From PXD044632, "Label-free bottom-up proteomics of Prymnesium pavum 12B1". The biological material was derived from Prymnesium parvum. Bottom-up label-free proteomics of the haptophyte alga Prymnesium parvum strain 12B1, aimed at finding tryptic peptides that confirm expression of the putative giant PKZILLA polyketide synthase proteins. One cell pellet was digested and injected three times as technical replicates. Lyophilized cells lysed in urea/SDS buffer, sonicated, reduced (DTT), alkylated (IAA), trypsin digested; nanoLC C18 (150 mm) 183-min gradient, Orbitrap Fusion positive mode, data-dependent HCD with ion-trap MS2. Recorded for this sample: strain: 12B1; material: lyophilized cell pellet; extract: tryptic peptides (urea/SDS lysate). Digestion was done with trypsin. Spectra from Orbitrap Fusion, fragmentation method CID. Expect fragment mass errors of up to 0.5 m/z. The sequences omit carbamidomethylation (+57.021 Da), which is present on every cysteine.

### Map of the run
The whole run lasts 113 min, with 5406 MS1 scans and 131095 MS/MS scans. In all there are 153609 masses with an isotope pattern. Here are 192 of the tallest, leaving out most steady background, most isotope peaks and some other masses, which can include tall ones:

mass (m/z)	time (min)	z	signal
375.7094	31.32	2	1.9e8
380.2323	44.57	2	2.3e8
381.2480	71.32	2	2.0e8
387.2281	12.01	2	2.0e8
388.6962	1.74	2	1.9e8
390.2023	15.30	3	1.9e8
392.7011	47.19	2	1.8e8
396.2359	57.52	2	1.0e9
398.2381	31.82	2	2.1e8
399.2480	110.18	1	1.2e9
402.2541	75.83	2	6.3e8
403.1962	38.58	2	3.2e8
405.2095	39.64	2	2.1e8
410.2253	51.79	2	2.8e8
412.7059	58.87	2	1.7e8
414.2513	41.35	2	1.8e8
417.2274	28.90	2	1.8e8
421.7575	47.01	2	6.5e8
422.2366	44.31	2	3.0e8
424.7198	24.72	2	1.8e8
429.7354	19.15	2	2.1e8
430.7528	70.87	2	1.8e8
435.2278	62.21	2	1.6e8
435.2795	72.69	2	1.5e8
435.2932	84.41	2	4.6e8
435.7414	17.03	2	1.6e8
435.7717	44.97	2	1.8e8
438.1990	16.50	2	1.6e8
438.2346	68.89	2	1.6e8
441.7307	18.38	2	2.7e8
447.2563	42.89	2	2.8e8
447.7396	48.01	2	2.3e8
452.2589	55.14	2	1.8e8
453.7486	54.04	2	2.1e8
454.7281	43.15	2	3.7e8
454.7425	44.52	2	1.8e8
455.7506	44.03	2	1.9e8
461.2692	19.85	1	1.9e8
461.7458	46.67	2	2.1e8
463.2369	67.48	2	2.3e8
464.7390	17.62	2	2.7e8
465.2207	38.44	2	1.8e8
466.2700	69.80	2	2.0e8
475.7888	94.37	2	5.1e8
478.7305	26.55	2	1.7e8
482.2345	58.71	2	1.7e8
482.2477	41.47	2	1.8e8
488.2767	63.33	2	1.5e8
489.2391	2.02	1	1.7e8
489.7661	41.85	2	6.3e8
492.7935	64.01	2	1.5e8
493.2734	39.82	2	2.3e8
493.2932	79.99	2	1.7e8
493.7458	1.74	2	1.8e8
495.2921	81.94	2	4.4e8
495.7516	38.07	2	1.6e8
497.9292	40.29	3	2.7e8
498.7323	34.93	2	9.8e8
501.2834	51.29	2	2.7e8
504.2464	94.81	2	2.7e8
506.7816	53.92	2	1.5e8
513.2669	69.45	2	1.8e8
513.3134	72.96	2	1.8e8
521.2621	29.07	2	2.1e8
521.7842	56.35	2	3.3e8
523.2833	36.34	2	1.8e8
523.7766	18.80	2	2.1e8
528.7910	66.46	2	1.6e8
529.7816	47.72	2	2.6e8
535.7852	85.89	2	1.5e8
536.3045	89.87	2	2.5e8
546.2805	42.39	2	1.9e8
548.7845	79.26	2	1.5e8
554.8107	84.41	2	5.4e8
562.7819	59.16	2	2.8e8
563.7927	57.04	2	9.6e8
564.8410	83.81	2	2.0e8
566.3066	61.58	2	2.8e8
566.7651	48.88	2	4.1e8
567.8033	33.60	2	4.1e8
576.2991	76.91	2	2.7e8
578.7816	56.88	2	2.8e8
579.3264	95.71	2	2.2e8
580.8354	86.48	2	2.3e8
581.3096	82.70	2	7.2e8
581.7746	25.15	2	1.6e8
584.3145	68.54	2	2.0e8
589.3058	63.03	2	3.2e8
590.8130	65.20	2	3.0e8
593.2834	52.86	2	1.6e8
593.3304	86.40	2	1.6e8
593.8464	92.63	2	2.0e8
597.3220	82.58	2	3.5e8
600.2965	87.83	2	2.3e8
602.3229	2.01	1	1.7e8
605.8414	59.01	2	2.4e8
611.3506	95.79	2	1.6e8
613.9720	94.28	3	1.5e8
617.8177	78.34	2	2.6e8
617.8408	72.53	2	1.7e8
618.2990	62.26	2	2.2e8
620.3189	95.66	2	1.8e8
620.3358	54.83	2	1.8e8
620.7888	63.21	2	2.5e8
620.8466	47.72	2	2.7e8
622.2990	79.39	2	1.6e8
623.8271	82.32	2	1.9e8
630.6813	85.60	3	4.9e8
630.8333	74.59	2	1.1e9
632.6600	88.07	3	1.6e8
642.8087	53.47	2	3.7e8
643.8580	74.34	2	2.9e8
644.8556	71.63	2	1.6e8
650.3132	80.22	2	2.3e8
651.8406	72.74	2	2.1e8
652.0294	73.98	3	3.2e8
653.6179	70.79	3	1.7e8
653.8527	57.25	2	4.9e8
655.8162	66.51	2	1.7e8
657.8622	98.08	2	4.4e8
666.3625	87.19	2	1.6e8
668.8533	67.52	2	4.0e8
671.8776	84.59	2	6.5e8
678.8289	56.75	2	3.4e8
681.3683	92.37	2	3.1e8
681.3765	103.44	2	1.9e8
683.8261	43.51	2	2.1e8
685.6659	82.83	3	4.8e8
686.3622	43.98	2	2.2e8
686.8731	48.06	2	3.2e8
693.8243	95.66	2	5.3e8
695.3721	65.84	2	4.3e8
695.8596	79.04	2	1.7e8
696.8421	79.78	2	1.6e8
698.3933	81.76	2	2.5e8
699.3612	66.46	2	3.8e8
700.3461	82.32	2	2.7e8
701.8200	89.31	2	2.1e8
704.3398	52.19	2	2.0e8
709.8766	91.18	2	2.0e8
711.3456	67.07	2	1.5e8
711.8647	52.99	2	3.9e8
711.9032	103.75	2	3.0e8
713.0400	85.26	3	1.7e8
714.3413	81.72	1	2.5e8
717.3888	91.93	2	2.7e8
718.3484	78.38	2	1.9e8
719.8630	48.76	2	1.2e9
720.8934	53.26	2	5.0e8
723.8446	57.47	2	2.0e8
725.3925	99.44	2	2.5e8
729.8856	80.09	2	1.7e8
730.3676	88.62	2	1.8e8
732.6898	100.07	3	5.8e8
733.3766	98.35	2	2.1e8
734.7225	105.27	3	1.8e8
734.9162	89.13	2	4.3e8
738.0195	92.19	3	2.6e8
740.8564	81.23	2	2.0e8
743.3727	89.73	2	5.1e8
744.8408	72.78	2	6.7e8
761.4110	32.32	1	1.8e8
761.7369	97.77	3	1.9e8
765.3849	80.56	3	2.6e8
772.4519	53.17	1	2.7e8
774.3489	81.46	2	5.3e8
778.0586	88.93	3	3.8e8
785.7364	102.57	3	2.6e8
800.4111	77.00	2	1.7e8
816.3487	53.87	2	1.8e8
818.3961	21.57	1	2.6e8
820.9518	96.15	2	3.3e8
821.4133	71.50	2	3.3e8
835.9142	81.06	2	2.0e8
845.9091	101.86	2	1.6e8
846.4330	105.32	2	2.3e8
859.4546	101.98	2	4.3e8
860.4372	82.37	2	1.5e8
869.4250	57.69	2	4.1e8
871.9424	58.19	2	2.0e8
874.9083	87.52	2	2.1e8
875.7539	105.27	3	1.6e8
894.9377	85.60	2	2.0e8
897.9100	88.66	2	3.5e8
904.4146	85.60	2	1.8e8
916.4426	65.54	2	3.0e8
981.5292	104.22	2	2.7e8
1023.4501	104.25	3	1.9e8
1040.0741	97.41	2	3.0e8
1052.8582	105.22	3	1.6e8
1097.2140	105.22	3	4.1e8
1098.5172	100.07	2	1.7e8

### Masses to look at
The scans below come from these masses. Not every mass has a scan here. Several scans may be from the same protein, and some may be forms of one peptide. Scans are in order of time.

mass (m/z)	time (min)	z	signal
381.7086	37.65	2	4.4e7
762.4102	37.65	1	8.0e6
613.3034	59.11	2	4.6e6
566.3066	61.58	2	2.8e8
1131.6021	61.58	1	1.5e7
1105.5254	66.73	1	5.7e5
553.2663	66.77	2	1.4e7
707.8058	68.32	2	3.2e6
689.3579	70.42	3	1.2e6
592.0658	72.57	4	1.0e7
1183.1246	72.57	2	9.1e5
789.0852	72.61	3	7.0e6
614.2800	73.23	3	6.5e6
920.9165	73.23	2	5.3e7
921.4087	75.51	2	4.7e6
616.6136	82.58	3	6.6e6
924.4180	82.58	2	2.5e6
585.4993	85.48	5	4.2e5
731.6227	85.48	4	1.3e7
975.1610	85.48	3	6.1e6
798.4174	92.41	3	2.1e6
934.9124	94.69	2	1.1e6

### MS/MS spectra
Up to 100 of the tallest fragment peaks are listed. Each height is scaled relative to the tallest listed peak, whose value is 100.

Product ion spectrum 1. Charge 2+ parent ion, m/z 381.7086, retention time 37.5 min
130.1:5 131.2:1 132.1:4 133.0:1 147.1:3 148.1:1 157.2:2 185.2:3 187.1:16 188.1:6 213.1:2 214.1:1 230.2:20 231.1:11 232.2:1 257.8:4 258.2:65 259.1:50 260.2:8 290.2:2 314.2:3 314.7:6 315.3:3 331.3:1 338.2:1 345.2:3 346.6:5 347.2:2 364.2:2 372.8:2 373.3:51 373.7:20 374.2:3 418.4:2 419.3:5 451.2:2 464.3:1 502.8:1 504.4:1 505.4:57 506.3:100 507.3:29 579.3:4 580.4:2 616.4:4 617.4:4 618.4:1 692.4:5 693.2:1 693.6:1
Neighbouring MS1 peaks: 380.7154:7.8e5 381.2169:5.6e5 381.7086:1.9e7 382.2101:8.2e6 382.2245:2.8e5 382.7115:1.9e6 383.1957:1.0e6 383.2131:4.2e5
ID: AWSSAIK, confident
Protein: Uncharacterized protein (AB1Y20_011558, A0AB34IJH0)
Fragment matches: 147.1 = y1 +K, 418.4 = y4 +SAI, 505.4 = y5 +S, 258.2 = b2 +AW, 345.2 = b3 +S, 616.4 = b6 +SAI, 130.1 = y1-NH3, 314.2 = y3-NH3, 230.2 = a2

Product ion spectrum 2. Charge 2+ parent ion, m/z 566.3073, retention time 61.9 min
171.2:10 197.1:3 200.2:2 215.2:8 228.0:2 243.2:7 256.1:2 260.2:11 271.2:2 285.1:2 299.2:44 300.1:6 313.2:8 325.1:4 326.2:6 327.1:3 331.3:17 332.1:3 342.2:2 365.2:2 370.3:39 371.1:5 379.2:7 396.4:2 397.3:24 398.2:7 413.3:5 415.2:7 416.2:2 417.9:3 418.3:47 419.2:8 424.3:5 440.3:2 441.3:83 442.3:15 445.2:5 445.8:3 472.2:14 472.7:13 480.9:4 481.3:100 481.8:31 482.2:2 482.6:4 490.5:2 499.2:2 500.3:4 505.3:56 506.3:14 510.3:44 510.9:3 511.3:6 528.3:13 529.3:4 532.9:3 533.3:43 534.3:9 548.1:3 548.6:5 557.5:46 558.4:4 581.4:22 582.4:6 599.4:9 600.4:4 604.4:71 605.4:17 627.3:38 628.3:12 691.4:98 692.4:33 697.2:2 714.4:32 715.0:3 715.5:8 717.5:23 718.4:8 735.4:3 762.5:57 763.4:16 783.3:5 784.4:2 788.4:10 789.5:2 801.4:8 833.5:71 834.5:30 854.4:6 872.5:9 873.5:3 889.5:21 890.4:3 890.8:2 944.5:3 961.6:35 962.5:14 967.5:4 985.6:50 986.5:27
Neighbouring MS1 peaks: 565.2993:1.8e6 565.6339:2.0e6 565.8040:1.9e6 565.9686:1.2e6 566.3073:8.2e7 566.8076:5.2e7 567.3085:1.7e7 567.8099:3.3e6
Against scan 1, the neutral mass is about 369.20 Da heavier. Shared peaks include that scan's y4 and y5. Moved by the same mass: scan 1's b2 to 627.3 (b6 here), b3 to 714.4 (b7 here), b6 to 985.6 (b10 here).
ID: AVQAAWSSAIK, confident
Protein: Uncharacterized protein (AB1Y20_011558, A0AB34IJH0)
Fragment matches: 260.2 = y2 +IK, 331.3 = y3 +A, 418.3 = y4 +S, 505.3 = y5 +S, 691.4 = y6 +W, 762.5 = y7 +A, 833.5 = y8 +A, 961.6 = y9 +Q, 481.3 = y9²⁺, 171.2 = b2 +AV, 299.2 = b3 +Q, 370.3 = b4 +A, 441.3 = b5 +A, 627.3 = b6 +W, 714.4 = b7 +S, 801.4 = b8 +S, 872.5 = b9 +A, 985.6 = b10 +I, 243.2 = y2-NH3, 313.2 = y3-H2O, 472.2 = y9-H2O²⁺, 424.3 = b5-NH3, 854.4 = b9-H2O, 967.5 = b10-H2O, 271.2 = a3, 342.2 = a4, 413.3 = a5, 599.4 = a6, 557.5 = prec-H2O²⁺, 371.1 = b4 M+1, 419.2 = y4 M+1, 442.3 = b5 M+1, 506.3 = y5 M+1, 628.3 = b6 M+1, 692.4 = y6 M+1, 763.4 = y7 M+1, 834.5 = y8 M+1, 873.5 = b9 M+1, 962.5 = y9 M+1, 986.5 = b10 M+1

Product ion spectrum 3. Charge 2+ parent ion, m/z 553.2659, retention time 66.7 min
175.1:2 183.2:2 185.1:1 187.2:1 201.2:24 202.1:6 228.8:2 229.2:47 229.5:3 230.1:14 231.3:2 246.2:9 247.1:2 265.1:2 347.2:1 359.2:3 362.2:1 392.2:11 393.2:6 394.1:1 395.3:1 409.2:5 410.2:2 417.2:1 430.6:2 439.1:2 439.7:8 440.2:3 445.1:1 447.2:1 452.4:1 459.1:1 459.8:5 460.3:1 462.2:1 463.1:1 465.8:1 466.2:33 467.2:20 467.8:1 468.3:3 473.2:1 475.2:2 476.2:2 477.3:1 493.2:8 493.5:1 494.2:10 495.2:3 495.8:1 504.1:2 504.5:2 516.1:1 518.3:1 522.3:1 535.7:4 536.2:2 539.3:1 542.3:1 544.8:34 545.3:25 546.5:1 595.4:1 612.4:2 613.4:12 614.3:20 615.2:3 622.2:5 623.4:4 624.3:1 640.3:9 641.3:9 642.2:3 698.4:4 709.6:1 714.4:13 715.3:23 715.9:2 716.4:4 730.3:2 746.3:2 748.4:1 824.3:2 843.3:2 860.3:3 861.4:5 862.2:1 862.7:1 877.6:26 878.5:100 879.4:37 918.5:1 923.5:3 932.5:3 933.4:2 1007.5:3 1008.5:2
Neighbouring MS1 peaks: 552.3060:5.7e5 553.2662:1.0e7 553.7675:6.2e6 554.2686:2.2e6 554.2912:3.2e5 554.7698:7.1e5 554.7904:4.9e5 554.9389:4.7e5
ID: VEYTFGYAR, confident
Protein: Uncharacterized protein (AB1Y20_011558, A0AB34IJH0)
Fragment matches: 175.1 = y1 +R, 246.2 = y2 +A, 409.2 = y3 +Y, 466.2 = y4 +G, 613.4 = y5 +F, 714.4 = y6 +T, 877.6 = y7 +Y, 229.2 = b2 +VE, 392.2 = b3 +Y, 493.2 = b4 +T, 640.3 = b5 +F, 475.2 = b4-H2O, 622.2 = b5-H2O, 201.2 = a2, 544.8 = prec-H2O²⁺

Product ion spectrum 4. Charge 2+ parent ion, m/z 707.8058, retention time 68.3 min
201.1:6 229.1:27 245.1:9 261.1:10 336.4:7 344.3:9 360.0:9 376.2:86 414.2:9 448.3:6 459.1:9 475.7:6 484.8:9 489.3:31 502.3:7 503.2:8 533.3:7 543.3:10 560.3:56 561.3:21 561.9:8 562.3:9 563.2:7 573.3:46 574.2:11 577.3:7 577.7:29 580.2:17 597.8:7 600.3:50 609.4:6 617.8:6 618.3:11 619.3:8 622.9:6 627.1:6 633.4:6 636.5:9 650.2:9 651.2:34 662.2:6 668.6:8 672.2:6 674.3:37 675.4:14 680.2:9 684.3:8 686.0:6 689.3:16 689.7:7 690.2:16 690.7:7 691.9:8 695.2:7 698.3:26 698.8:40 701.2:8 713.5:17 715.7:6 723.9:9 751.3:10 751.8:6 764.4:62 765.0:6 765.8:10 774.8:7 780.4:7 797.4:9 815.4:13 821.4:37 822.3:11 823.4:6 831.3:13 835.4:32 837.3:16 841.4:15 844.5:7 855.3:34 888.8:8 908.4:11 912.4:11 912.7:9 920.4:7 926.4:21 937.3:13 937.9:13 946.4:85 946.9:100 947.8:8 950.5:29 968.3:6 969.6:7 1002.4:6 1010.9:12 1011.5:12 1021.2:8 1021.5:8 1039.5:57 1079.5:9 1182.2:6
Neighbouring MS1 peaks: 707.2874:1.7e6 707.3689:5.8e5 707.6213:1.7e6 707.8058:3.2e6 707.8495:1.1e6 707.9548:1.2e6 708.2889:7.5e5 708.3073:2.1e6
ID: GYDEDAGFAIN[Deamidated]GGK, confident
Protein: Uncharacterized protein (AB1Y20_011558, A0AB34IJH0)
Fragment matches: 261.1 = y3 +GGK, 376.2 = y4 +N[Deamidated], 489.3 = y5 +I, 560.3 = y6 +A, 764.4 = y8 +GF, 835.4 = y9 +A, 950.5 = y10 +D, 1079.5 = y11 +E, 597.8 = y12²⁺ +D, 580.2 = b5, 651.2 = b6 +A, 855.3 = b8 +GF, 926.4 = b9 +A, 1039.5 = b10 +I, 543.3 = y6-NH3, 633.4 = b6-H2O, 837.3 = b8-H2O, 908.4 = b9-H2O, 1021.5 = b10-H2O, 1011.5 = a10, 698.8 = prec-H2O²⁺, 561.3 = y6 M+1

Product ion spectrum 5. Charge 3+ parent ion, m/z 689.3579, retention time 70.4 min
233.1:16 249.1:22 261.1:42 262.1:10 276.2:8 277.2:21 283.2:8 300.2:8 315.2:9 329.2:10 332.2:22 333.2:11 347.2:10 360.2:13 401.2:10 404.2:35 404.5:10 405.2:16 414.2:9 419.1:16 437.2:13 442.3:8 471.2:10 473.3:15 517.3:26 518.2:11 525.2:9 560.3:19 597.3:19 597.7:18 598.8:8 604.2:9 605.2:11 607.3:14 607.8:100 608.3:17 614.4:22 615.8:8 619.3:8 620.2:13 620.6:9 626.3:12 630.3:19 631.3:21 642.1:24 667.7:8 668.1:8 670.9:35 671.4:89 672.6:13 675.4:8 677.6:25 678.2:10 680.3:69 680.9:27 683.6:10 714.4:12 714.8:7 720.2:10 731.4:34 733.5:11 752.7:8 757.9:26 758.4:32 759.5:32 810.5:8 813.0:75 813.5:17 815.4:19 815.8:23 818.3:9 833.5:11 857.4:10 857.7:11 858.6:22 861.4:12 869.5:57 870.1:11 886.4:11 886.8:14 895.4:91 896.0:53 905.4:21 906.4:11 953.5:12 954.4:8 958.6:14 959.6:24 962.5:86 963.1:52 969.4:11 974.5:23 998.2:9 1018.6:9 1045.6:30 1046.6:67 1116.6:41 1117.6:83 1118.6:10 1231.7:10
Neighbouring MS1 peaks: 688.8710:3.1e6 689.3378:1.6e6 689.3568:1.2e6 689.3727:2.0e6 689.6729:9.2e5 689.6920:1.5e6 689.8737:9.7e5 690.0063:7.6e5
ID: AAGELYAYGHSNVLFKPTK, confident
Protein: Uncharacterized protein (AB1Y20_011558, A0AB34IJH0)
Fragment matches: 473.3 = y4, 620.2 = y5 +F, 733.5 = y6 +L, 614.4 = y11²⁺, 731.4 = y13²⁺ +AY, 813.0 = y14²⁺ +Y, 869.5 = y15²⁺ +L, 962.5 = y17²⁺ +GE, 998.2 = y18²⁺ +A, 329.2 = b4, 442.3 = b5 +L, 605.2 = b6 +Y, 667.7 = b13²⁺, 861.4 = b16²⁺ +LFK, 714.8 = b14-H2O²⁺, 517.3 = b10²⁺ or y9²⁺, 683.6 = prec-H2O³⁺

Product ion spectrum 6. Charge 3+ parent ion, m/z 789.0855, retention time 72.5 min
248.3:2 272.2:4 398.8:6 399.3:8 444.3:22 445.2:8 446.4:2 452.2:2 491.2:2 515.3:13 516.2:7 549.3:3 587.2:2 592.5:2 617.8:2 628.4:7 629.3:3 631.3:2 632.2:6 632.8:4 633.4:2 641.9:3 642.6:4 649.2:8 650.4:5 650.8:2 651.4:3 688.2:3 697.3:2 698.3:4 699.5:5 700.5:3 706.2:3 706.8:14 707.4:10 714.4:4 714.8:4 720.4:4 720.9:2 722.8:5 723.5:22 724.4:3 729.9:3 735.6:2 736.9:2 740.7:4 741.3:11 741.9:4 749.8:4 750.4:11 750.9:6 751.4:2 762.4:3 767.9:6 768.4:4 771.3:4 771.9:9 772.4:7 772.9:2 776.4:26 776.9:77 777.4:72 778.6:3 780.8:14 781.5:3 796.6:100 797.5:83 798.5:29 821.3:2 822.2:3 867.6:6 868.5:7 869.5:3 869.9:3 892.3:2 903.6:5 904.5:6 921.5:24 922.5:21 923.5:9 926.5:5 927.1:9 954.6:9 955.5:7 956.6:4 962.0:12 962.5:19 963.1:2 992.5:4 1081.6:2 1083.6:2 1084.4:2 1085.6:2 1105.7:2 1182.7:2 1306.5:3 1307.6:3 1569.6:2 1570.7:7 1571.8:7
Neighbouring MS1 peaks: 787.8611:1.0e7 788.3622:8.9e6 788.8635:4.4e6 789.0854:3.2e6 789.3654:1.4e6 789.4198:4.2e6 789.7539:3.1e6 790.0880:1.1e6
ID: IFLHHSSVPYTESAPALAPVTK, confident
Protein: Uncharacterized protein (AB1Y20_011558, A0AB34IJH0)
Fragment matches: 248.3 = y2 +TK, 444.3 = y4 +PV, 515.3 = y5 +A, 628.4 = y6 +L, 699.5 = y7 +A, 796.6 = y8 +P, 867.6 = y9 +A, 954.6 = y10 +S, 1083.6 = y11 +E, 772.4 = y15²⁺, 921.5 = b8, 641.9 = b11²⁺ +PYT, 903.6 = b8-H2O, 776.4 = b14-H2O²⁺, 706.8 = b12²⁺ or b20³⁺, 741.3 = b13-H2O²⁺ or b13-NH3²⁺, 445.2 = y4 M+1, 629.3 = y6 M+1, 700.5 = y7 M+1, 955.5 = y10 M+1, 1084.4 = y11 M+1

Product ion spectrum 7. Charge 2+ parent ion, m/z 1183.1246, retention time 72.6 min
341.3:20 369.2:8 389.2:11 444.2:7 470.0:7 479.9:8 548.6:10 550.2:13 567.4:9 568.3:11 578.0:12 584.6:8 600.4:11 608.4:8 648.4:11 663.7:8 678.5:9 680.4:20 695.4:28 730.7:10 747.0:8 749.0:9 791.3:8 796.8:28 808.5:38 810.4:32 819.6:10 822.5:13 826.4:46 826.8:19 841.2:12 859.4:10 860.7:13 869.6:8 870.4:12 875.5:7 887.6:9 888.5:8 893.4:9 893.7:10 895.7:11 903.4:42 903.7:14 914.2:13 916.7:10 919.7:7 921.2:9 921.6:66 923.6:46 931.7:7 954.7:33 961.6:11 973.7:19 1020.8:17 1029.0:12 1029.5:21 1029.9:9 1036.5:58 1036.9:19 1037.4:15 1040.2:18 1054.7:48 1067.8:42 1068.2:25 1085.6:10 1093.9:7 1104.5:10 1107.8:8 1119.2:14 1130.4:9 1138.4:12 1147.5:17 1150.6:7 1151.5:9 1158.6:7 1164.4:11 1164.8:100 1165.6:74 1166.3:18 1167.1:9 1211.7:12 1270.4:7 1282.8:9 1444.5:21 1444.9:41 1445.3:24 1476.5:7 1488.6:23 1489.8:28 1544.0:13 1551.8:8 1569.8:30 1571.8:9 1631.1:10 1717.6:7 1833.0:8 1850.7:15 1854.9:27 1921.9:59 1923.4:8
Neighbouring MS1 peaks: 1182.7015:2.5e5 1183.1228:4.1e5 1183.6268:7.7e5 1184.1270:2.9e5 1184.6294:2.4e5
The same neutral mass as scan 6, at another charge and at about the same time. The peaks in common include that scan's b8, y4, y8 and y10.
ID: IFLHHSSVPYTESAPALAPVTK, confident
Protein: Uncharacterized protein (AB1Y20_011558, A0AB34IJH0)
Fragment matches: 444.2 = y4, 796.8 = y8, 954.7 = y10 +SA, 1444.9 = y14, 1544.0 = y15 +V, 1631.1 = y16 +S, 1854.9 = y18 +HS, 648.4 = b5, 822.5 = b7 +SS, 921.6 = b8 +V, 1282.8 = b11 +PYT, 1569.8 = b14 +ESA, 869.6 = b16²⁺ +PA, 1921.9 = b18 +LA, 903.4 = b8-H2O, 1551.8 = b14-H2O, 1833.0 = b17-H2O

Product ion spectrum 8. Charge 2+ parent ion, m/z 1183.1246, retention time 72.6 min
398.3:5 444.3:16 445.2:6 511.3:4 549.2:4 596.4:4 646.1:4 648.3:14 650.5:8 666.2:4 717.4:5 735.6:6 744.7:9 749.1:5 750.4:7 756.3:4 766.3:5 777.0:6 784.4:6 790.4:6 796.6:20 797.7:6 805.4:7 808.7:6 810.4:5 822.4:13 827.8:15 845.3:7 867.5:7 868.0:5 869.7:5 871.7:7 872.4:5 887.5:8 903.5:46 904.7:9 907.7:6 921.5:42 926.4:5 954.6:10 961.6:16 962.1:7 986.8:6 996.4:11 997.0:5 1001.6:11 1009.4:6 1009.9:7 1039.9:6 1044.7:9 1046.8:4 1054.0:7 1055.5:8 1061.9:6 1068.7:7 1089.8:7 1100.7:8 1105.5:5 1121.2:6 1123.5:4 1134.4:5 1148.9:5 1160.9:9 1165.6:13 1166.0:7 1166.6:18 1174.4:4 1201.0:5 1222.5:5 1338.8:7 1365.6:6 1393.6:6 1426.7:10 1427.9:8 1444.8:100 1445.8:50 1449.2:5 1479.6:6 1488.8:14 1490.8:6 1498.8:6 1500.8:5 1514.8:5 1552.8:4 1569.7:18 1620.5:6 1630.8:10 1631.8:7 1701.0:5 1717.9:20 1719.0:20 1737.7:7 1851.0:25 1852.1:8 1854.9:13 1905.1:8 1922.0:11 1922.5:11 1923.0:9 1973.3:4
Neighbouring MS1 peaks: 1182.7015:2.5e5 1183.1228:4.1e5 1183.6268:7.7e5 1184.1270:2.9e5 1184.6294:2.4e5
The same precursor as scan 7 and at about the same time. Shared peaks include scan 7's b14, b18, y4, y8, y10, y14, y16 and y18.
ID: IFLHHSSVPYTESAPALAPVTK, confident
Protein: Uncharacterized protein (AB1Y20_011558, A0AB34IJH0)
Fragment matches: 444.3 = y4, 796.6 = y8, 867.5 = y9 +A, 954.6 = y10 +S, 1444.8 = y14, 1630.8 = y16 +SV, 1717.9 = y17 +S, 1854.9 = y18 +H, 996.4 = y19²⁺ +H, 511.3 = b4, 648.3 = b5 +H, 735.6 = b6 +S, 822.4 = b7 +S, 921.5 = b8 +V, 1498.8 = b13, 1569.7 = b14 +A, 1737.7 = b16 +PA, 1851.0 = b17 +L, 1922.0 = b18 +A, 961.6 = b18²⁺, 1166.6 = y12-H2O, 1426.7 = y14-H2O, 1701.0 = y17-NH3, 717.4 = b6-H2O, 903.5 = b8-H2O, 1393.6 = b12-H2O, 445.2 = y4 M+1, 797.7 = y8 M+1, 904.7 = b8-H2O M+1, 1445.8 = y14 M+1, 1631.8 = y16 M+1, 1719.0 = y17 M+1, 1852.1 = b17 M+1

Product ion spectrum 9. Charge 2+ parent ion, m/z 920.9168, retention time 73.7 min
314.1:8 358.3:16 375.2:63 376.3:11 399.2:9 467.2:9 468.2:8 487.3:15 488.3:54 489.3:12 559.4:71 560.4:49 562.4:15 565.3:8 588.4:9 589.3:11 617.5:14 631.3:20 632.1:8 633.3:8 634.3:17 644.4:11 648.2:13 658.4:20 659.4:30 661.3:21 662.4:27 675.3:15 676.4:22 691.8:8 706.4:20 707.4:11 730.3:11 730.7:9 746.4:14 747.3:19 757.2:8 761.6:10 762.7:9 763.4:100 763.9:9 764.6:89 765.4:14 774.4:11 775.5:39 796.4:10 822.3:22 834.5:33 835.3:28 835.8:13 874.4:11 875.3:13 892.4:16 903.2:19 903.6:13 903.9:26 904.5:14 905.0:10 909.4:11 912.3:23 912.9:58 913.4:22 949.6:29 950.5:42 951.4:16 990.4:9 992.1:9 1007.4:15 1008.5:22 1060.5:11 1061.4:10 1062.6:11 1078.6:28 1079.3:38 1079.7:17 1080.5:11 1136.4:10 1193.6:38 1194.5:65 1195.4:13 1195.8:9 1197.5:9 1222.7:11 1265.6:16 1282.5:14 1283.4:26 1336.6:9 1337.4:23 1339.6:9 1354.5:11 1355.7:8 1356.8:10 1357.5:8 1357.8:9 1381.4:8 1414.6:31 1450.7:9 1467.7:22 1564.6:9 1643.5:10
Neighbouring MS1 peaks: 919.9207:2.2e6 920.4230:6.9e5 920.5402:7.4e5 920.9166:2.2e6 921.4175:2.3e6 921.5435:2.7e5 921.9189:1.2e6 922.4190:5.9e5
ID: VVDNGYDEDAGFAINGGK, confident
Protein: Uncharacterized protein (AB1Y20_011558, A0AB34IJH0)
Fragment matches: 375.2 = y4, 488.3 = y5 +I, 559.4 = y6 +A, 706.4 = y7 +F, 834.5 = y9 +AG, 949.6 = y10 +D, 1078.6 = y11 +E, 1193.6 = y12 +D, 314.1 = b3 +VVD, 648.2 = b6 +NGY, 892.4 = b8 +DE, 1007.4 = b9 +D, 1282.5 = b12 +AGF, 358.3 = y4-NH3, 1339.6 = y13-NH3, 467.2 = b5-H2O, 631.3 = b6-NH3, 874.4 = b8-H2O, 990.4 = b9-NH3, 1265.6 = b12-NH3, 1336.6 = b13-NH3, 746.4 = b7-NH3 or y8-NH3, 763.4 = b7 or y8, 1060.5 = b10-H2O or y11-H2O, 912.9 = prec-NH3²⁺, 376.3 = y4 M+1, 489.3 = y5 M+1

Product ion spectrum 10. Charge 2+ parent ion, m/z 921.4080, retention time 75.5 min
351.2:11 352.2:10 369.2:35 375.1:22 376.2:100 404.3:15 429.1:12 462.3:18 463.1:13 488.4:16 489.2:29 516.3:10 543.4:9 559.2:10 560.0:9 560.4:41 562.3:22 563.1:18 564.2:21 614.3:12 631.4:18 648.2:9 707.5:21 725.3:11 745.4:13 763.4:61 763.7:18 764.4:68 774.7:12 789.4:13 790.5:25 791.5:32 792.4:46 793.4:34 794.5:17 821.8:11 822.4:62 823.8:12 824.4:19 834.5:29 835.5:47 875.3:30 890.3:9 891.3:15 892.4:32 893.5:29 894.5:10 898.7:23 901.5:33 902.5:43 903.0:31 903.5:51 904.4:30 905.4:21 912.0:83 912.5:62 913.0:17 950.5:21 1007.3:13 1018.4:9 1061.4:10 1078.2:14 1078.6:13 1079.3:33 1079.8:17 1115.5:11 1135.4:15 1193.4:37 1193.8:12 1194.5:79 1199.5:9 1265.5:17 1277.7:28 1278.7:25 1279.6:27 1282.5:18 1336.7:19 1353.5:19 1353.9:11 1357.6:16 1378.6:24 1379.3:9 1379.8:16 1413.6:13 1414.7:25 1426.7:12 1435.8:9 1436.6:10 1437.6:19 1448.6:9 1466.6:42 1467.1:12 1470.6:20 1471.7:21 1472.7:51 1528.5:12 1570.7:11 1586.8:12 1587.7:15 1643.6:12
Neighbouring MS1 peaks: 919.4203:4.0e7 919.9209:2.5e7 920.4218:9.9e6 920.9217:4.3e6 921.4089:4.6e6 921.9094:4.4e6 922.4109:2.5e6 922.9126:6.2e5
Relative to scan 9, this peptide measures about 0.98 Da heavier. Shared peaks include scan 9's b6, b8, b9 and b12.
ID: VVDNGYDEDAGFAIN[Deamidated]GGK, probable
Protein: Uncharacterized protein (AB1Y20_011558, A0AB34IJH0)
Fragment matches: 376.2 = y4, 489.2 = y5 +I, 560.4 = y6 +A, 707.5 = y7 +F, 764.4 = y8 +G, 835.5 = y9 +A, 950.5 = y10 +D, 1079.3 = y11 +E, 1194.5 = y12 +D, 1357.6 = y13 +Y, 1414.7 = y14 +G, 1528.5 = y15 +N, 1643.6 = y16 +D, 822.4 = y16²⁺, 648.2 = b6, 763.4 = b7 +D, 892.4 = b8 +E, 1007.3 = b9 +D, 1078.6 = b10 +A, 1135.4 = b11 +G, 1282.5 = b12 +F, 1353.5 = b13 +A, 1466.6 = b14 +I, 543.4 = y6-NH3, 631.4 = b6-NH3, 745.4 = b7-H2O, 875.3 = b8-NH3, 1265.5 = b12-NH3, 1448.6 = b14-H2O, 1061.4 = b10-NH3 or y11-H2O, 912.0 = prec-H2O²⁺

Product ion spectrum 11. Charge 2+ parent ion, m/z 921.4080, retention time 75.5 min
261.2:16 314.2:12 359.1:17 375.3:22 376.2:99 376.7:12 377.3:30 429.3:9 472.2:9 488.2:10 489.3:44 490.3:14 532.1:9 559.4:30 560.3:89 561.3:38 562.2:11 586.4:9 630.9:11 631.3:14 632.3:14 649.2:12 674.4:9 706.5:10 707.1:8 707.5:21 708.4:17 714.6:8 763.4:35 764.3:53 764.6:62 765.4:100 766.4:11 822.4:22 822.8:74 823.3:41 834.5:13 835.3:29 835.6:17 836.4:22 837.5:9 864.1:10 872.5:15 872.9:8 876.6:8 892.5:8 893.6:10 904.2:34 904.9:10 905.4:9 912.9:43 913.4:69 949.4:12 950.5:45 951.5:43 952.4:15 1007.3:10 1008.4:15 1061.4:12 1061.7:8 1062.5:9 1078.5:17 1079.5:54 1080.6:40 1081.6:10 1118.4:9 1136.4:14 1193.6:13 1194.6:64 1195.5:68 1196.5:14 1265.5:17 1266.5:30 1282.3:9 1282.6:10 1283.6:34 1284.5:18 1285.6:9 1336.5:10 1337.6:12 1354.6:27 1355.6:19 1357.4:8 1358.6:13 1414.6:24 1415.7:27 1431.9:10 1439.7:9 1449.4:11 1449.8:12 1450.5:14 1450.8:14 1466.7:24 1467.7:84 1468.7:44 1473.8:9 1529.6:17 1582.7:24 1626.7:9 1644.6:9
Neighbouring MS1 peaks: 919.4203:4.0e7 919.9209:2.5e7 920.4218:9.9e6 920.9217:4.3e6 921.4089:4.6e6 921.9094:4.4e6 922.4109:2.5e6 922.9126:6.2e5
Against scan 9, this peptide measures about 0.98 Da heavier. The peaks in common include scan 9's y4, y5, y6, y7, y9, y10, y11 and y12.
ID: VVDN[Deamidated]GYDEDAGFAINGGK, probable
Protein: Uncharacterized protein (AB1Y20_011558, A0AB34IJH0)
Fragment matches: 261.2 = y3 +GGK, 375.3 = y4 +N, 488.2 = y5 +I, 559.4 = y6 +A, 706.5 = y7 +F, 763.4 = y8 +G, 834.5 = y9 +A, 949.4 = y10 +D, 1078.5 = y11 +E, 1193.6 = y12 +D, 707.5 = y14²⁺ +GY, 822.8 = y16²⁺ +DN[Deamidated], 314.2 = b3 +VVD, 429.3 = b4 +N[Deamidated], 649.2 = b6 +GY, 764.3 = b7 +D, 1008.4 = b9 +ED, 1079.5 = b10 +A, 1136.4 = b11 +G, 1283.6 = b12 +F, 1354.6 = b13 +A, 1467.7 = b14 +I, 631.3 = b6-H2O, 1061.4 = b10-H2O, 1265.5 = b12-H2O, 1336.5 = b13-H2O, 1337.6 = b13-NH3, 1439.7 = a14, 912.9 = prec-H2O²⁺, 1080.6 = b10 M+1, 1284.5 = b12 M+1, 1355.6 = b13 M+1, 1468.7 = b14 M+1

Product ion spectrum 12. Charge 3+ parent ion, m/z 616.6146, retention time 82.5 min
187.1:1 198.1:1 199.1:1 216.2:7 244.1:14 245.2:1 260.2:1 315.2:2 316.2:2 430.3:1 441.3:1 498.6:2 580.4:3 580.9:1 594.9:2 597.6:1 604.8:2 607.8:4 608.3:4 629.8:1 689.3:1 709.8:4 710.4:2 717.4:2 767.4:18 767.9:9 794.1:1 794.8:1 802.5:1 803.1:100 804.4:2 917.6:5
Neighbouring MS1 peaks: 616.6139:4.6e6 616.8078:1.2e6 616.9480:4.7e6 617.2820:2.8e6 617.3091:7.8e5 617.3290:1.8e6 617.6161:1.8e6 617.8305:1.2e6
ID: GWADCVYDNHQIELK, confident
Protein: Uncharacterized protein (AB1Y20_011558, A0AB34IJH0)
Fragment matches: 580.4 = y9²⁺, 709.8 = y11²⁺ +CV, 803.1 = y13²⁺ +AD, 244.1 = b2 +GW, 315.2 = b3 +A, 216.2 = a2, 767.4 = y6 or y12²⁺

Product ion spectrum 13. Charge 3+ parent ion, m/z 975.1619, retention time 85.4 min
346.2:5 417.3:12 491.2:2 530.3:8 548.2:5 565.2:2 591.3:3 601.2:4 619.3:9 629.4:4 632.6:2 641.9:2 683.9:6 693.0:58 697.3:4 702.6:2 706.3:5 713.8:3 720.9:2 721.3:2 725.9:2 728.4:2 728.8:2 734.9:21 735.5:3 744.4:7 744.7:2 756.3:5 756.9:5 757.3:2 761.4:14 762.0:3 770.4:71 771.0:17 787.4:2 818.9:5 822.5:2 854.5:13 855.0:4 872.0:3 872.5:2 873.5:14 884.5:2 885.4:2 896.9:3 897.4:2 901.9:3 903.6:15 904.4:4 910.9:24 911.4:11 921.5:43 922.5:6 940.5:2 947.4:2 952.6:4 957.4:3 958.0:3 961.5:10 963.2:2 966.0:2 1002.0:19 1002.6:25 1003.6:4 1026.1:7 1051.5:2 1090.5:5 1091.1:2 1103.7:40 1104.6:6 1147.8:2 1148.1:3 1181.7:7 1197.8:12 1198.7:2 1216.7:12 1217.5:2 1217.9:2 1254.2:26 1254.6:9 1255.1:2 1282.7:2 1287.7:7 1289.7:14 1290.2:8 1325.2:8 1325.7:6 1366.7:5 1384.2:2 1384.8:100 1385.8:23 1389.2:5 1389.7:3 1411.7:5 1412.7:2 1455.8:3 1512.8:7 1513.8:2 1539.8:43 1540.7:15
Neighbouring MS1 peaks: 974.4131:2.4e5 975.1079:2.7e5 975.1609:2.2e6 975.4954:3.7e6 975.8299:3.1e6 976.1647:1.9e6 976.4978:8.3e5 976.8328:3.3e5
ID: IFLHHSSVPYTEGAPALTEEDVLAAQK, confident
Protein: Uncharacterized protein (AB1Y20_011558, A0AB34IJH0)
Fragment matches: 346.2 = y3 +AQK, 417.3 = y4 +A, 530.3 = y5 +L, 629.4 = y6 +V, 873.5 = y8 +ED, 1002.6 = y9 +E, 1103.7 = y10 +T, 1216.7 = y11 +L, 1287.7 = y12 +A, 1384.8 = y13 +P, 693.0 = y13²⁺, 1455.8 = y14 +A, 728.4 = y14²⁺, 1512.8 = y15 +G, 756.9 = y15²⁺, 872.0 = y17²⁺ +TE, 1002.0 = y19²⁺ +PY, 735.5 = b6, 822.5 = b7 +S, 921.5 = b8 +V, 1181.7 = b10 +PY, 591.3 = b10²⁺, 1282.7 = b11 +T, 641.9 = b11²⁺, 1411.7 = b12 +E, 734.9 = b13²⁺ +G, 1539.8 = b14 +A, 770.4 = b14²⁺, 818.9 = b15²⁺ +P, 854.5 = b16²⁺ +A, 910.9 = b17²⁺ +L, 961.5 = b18²⁺ +T, 1026.1 = b19²⁺ +E, 1090.5 = b20²⁺ +E, 1148.1 = b21²⁺ +D, 1197.8 = b22²⁺ +V, 1254.2 = b23²⁺ +L, 1289.7 = b24²⁺ +A, 1325.2 = b25²⁺ +A, 1389.2 = b26²⁺ +Q, 903.6 = b8-H2O, 761.4 = b14-H2O²⁺, 904.4 = b8-H2O M+1, 922.5 = b8 M+1, 1003.6 = y9 M+1, 1104.6 = y10 M+1, 1217.5 = y11 M+1, 1385.8 = y13 M+1, 1412.7 = b12 M+1, 1513.8 = y15 M+1, 1540.7 = b14 M+1

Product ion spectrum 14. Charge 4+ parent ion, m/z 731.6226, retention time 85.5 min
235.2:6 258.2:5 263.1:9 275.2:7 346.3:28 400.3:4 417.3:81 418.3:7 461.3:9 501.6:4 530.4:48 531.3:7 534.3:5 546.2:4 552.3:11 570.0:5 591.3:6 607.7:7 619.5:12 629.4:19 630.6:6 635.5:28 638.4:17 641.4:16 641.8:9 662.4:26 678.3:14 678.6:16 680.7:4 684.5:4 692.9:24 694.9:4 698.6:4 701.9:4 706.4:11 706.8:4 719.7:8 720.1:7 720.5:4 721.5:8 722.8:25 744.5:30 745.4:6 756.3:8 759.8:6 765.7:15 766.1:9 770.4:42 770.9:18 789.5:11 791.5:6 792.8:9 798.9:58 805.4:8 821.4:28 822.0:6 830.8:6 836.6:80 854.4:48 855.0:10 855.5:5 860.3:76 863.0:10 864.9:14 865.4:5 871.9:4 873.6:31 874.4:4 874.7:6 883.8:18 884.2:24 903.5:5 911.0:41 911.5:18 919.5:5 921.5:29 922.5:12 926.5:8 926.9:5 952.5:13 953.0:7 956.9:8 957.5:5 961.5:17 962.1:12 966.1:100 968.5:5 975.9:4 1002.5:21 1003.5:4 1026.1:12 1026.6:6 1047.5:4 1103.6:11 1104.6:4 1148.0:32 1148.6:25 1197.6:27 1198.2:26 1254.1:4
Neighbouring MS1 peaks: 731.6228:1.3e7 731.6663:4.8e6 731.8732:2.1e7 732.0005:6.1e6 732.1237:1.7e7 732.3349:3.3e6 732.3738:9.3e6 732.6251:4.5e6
Same neutral mass as scan 13, at another charge and at about the same time. Recurring here: scan 13's y4, y5, y6, y8, y9, y10, y13²⁺ and y17²⁺.
ID: IFLHHSSVPYTEGAPALTEEDVLAAQK, confident
Protein: Uncharacterized protein (AB1Y20_011558, A0AB34IJH0)
Fragment matches: 275.2 = y2 +QK, 346.3 = y3 +A, 417.3 = y4 +A, 530.4 = y5 +L, 629.4 = y6 +V, 744.5 = y7 +D, 873.6 = y8 +E, 1002.5 = y9 +E, 1103.6 = y10 +T, 692.9 = y13²⁺ +PAL, 821.4 = y16²⁺ +EGA, 871.9 = y17²⁺ +T, 921.5 = b8, 461.3 = b8²⁺, 591.3 = b10²⁺ +PY, 706.4 = b12²⁺ +TE, 770.4 = b14²⁺ +GA, 854.4 = b16²⁺ +PA, 911.0 = b17²⁺ +L, 961.5 = b18²⁺ +T, 1026.1 = b19²⁺ +E, 1148.0 = b21²⁺ +ED, 1197.6 = b22²⁺ +V, 798.9 = b22³⁺, 836.6 = b23³⁺ +L, 860.3 = b24³⁺ +A, 258.2 = y2-NH3, 400.3 = y4-NH3, 863.0 = y17-H2O²⁺, 903.5 = b8-H2O, 641.8 = b11²⁺ or b18³⁺, 418.3 = y4 M+1, 531.3 = y5 M+1, 630.6 = y6 M+1, 745.4 = y7 M+1, 874.4 = y8 M+1, 922.5 = b8 M+1, 1003.5 = y9 M+1, 1104.6 = y10 M+1

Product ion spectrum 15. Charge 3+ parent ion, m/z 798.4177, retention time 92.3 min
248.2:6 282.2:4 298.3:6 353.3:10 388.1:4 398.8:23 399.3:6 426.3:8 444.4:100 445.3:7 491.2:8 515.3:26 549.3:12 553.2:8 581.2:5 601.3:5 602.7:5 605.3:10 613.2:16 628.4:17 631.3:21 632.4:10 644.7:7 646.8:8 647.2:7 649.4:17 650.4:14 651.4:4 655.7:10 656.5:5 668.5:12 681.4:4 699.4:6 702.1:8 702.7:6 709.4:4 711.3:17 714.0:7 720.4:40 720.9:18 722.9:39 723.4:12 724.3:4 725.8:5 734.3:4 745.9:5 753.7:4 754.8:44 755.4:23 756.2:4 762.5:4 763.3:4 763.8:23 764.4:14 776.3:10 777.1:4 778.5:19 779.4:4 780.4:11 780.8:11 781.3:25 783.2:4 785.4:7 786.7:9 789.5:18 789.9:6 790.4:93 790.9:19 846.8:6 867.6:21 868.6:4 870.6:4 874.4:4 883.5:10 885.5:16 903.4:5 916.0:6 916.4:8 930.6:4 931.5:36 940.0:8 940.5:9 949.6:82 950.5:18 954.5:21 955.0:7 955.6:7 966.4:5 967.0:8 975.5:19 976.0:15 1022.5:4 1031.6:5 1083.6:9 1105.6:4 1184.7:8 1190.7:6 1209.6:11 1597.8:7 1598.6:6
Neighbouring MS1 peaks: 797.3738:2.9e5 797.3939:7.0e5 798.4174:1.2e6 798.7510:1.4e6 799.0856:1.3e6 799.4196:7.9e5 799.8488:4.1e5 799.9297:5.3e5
Relative to scan 6, the neutral mass is about 28.00 Da heavier. The peaks in common include scan 6's y2, y4, y5, y6, y7, y9, y10 and y11. Shifted by that mass, divided by the ion's charge: that scan's b8 to 949.6, b11²⁺ to 655.7.
ID: [Formyl]-IFLHHSSVPYTESAPALAPVTK, probable
Protein: Uncharacterized protein (AB1Y20_011558, A0AB34IJH0)
Fragment matches: 248.2 = y2 +TK, 444.4 = y4 +PV, 515.3 = y5 +A, 628.4 = y6 +L, 699.4 = y7 +A, 398.8 = y8²⁺ +P, 867.6 = y9 +A, 954.5 = y10 +S, 1083.6 = y11 +E, 1184.7 = y12 +T, 722.9 = y14²⁺ +PY, 949.6 = b8, 1209.6 = b10 +PY, 605.3 = b10²⁺, 655.7 = b11²⁺ +T, 720.4 = b12²⁺ +E, 1597.8 = b14 +SA, 883.5 = b16²⁺ +PA, 940.0 = b17²⁺ +L, 975.5 = b18²⁺ +A, 681.4 = y7-H2O, 778.5 = y8-H2O, 711.3 = b12-H2O²⁺, 754.8 = b13-H2O²⁺, 790.4 = b14-H2O²⁺, 445.3 = y4 M+1, 779.4 = y8-H2O M+1, 868.6 = y9 M+1, 950.5 = b8 M+1

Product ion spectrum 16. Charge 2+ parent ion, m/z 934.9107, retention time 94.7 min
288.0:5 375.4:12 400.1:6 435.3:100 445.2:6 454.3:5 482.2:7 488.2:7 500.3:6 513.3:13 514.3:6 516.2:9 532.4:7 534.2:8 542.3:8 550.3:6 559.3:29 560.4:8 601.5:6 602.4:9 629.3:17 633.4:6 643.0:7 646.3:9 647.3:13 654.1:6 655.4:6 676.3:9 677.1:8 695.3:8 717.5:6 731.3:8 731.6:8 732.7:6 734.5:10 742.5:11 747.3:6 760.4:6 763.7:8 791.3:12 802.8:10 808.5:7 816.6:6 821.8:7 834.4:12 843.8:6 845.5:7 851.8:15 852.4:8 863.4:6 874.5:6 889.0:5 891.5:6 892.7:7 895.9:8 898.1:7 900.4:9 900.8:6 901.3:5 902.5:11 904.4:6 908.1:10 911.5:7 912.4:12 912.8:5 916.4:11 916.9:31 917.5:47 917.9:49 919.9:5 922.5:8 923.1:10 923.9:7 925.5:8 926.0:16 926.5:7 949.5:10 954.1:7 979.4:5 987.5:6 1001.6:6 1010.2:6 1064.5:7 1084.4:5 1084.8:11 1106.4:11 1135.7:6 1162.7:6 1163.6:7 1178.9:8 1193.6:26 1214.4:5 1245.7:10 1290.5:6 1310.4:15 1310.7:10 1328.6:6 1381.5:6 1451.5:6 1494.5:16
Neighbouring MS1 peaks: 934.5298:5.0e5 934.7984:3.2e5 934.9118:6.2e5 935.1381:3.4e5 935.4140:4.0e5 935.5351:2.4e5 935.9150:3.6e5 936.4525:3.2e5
Compared with scan 9, the neutral mass is about 27.99 Da heavier. Recurring here: scan 9's y5, y6, y9, y10 and y12. Shifted by that mass: that scan's b6 to 676.3, b12 to 1310.4.
ID: [Formyl]-VVDNGYDEDAGFAINGGK, probable
Protein: Uncharacterized protein (AB1Y20_011558, A0AB34IJH0)
Fragment matches: 488.2 = y5, 559.3 = y6 +A, 834.4 = y9 +AGF, 949.5 = y10 +D, 1193.6 = y12 +DE, 513.3 = b5, 676.3 = b6 +Y, 791.3 = b7 +D, 1106.4 = b10 +EDA, 1163.6 = b11 +G, 1310.4 = b12 +F, 1381.5 = b13 +A, 542.3 = y6-NH3, 902.5 = b8-H2O, 926.0 = prec-H2O²⁺, 514.3 = b5 M+1, 560.4 = y6 M+1

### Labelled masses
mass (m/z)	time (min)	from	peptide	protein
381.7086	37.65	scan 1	AWSSAIK	Uncharacterized protein (A0AB34IJH0)
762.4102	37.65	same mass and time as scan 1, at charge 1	AWSSAIK	Uncharacterized protein (A0AB34IJH0)
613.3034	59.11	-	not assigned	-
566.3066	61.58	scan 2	AVQAAWSSAIK	Uncharacterized protein (A0AB34IJH0)
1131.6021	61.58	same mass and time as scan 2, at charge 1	AVQAAWSSAIK	Uncharacterized protein (A0AB34IJH0)
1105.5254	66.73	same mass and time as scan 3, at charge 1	VEYTFGYAR	Uncharacterized protein (A0AB34IJH0)
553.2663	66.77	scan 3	VEYTFGYAR	Uncharacterized protein (A0AB34IJH0)
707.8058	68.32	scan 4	GYDEDAGFAIN[Deamidated]GGK	Uncharacterized protein (A0AB34IJH0)
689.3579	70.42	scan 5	AAGELYAYGHSNVLFKPTK	Uncharacterized protein (A0AB34IJH0)
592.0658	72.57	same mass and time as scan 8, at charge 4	IFLHHSSVPYTESAPALAPVTK	Uncharacterized protein (A0AB34IJH0)
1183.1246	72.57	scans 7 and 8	IFLHHSSVPYTESAPALAPVTK	Uncharacterized protein (A0AB34IJH0)
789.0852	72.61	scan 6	IFLHHSSVPYTESAPALAPVTK	Uncharacterized protein (A0AB34IJH0)
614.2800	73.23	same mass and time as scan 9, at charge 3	VVDNGYDEDAGFAINGGK	Uncharacterized protein (A0AB34IJH0)
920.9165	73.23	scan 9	VVDNGYDEDAGFAINGGK	Uncharacterized protein (A0AB34IJH0)
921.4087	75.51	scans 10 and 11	VVDNGYDEDAGFAIN[Deamidated]GGK	Uncharacterized protein (A0AB34IJH0)
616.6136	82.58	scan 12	GWADCVYDNHQIELK	Uncharacterized protein (A0AB34IJH0)
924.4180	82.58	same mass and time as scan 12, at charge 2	GWADCVYDNHQIELK	Uncharacterized protein (A0AB34IJH0)
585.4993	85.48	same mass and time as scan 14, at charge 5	IFLHHSSVPYTEGAPALTEEDVLAAQK	Uncharacterized protein (A0AB34IJH0)
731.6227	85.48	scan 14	IFLHHSSVPYTEGAPALTEEDVLAAQK	Uncharacterized protein (A0AB34IJH0)
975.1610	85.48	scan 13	IFLHHSSVPYTEGAPALTEEDVLAAQK	Uncharacterized protein (A0AB34IJH0)
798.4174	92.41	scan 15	[Formyl]-IFLHHSSVPYTESAPALAPVTK	Uncharacterized protein (A0AB34IJH0)
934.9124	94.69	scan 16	[Formyl]-VVDNGYDEDAGFAINGGK	Uncharacterized protein (A0AB34IJH0)

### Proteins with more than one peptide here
- Scans 1, 2, 3, 4, 5, 6, 7, 8, 9, 10, 11, 12, 13, 14, 15 and 16: 9 peptides of Uncharacterized protein (AB1Y20_011558, A0AB34IJH0). These scans cover residues 212-245, 403-413, 432-450, 472-504, 527-535 and 543-564 of its 720 residues.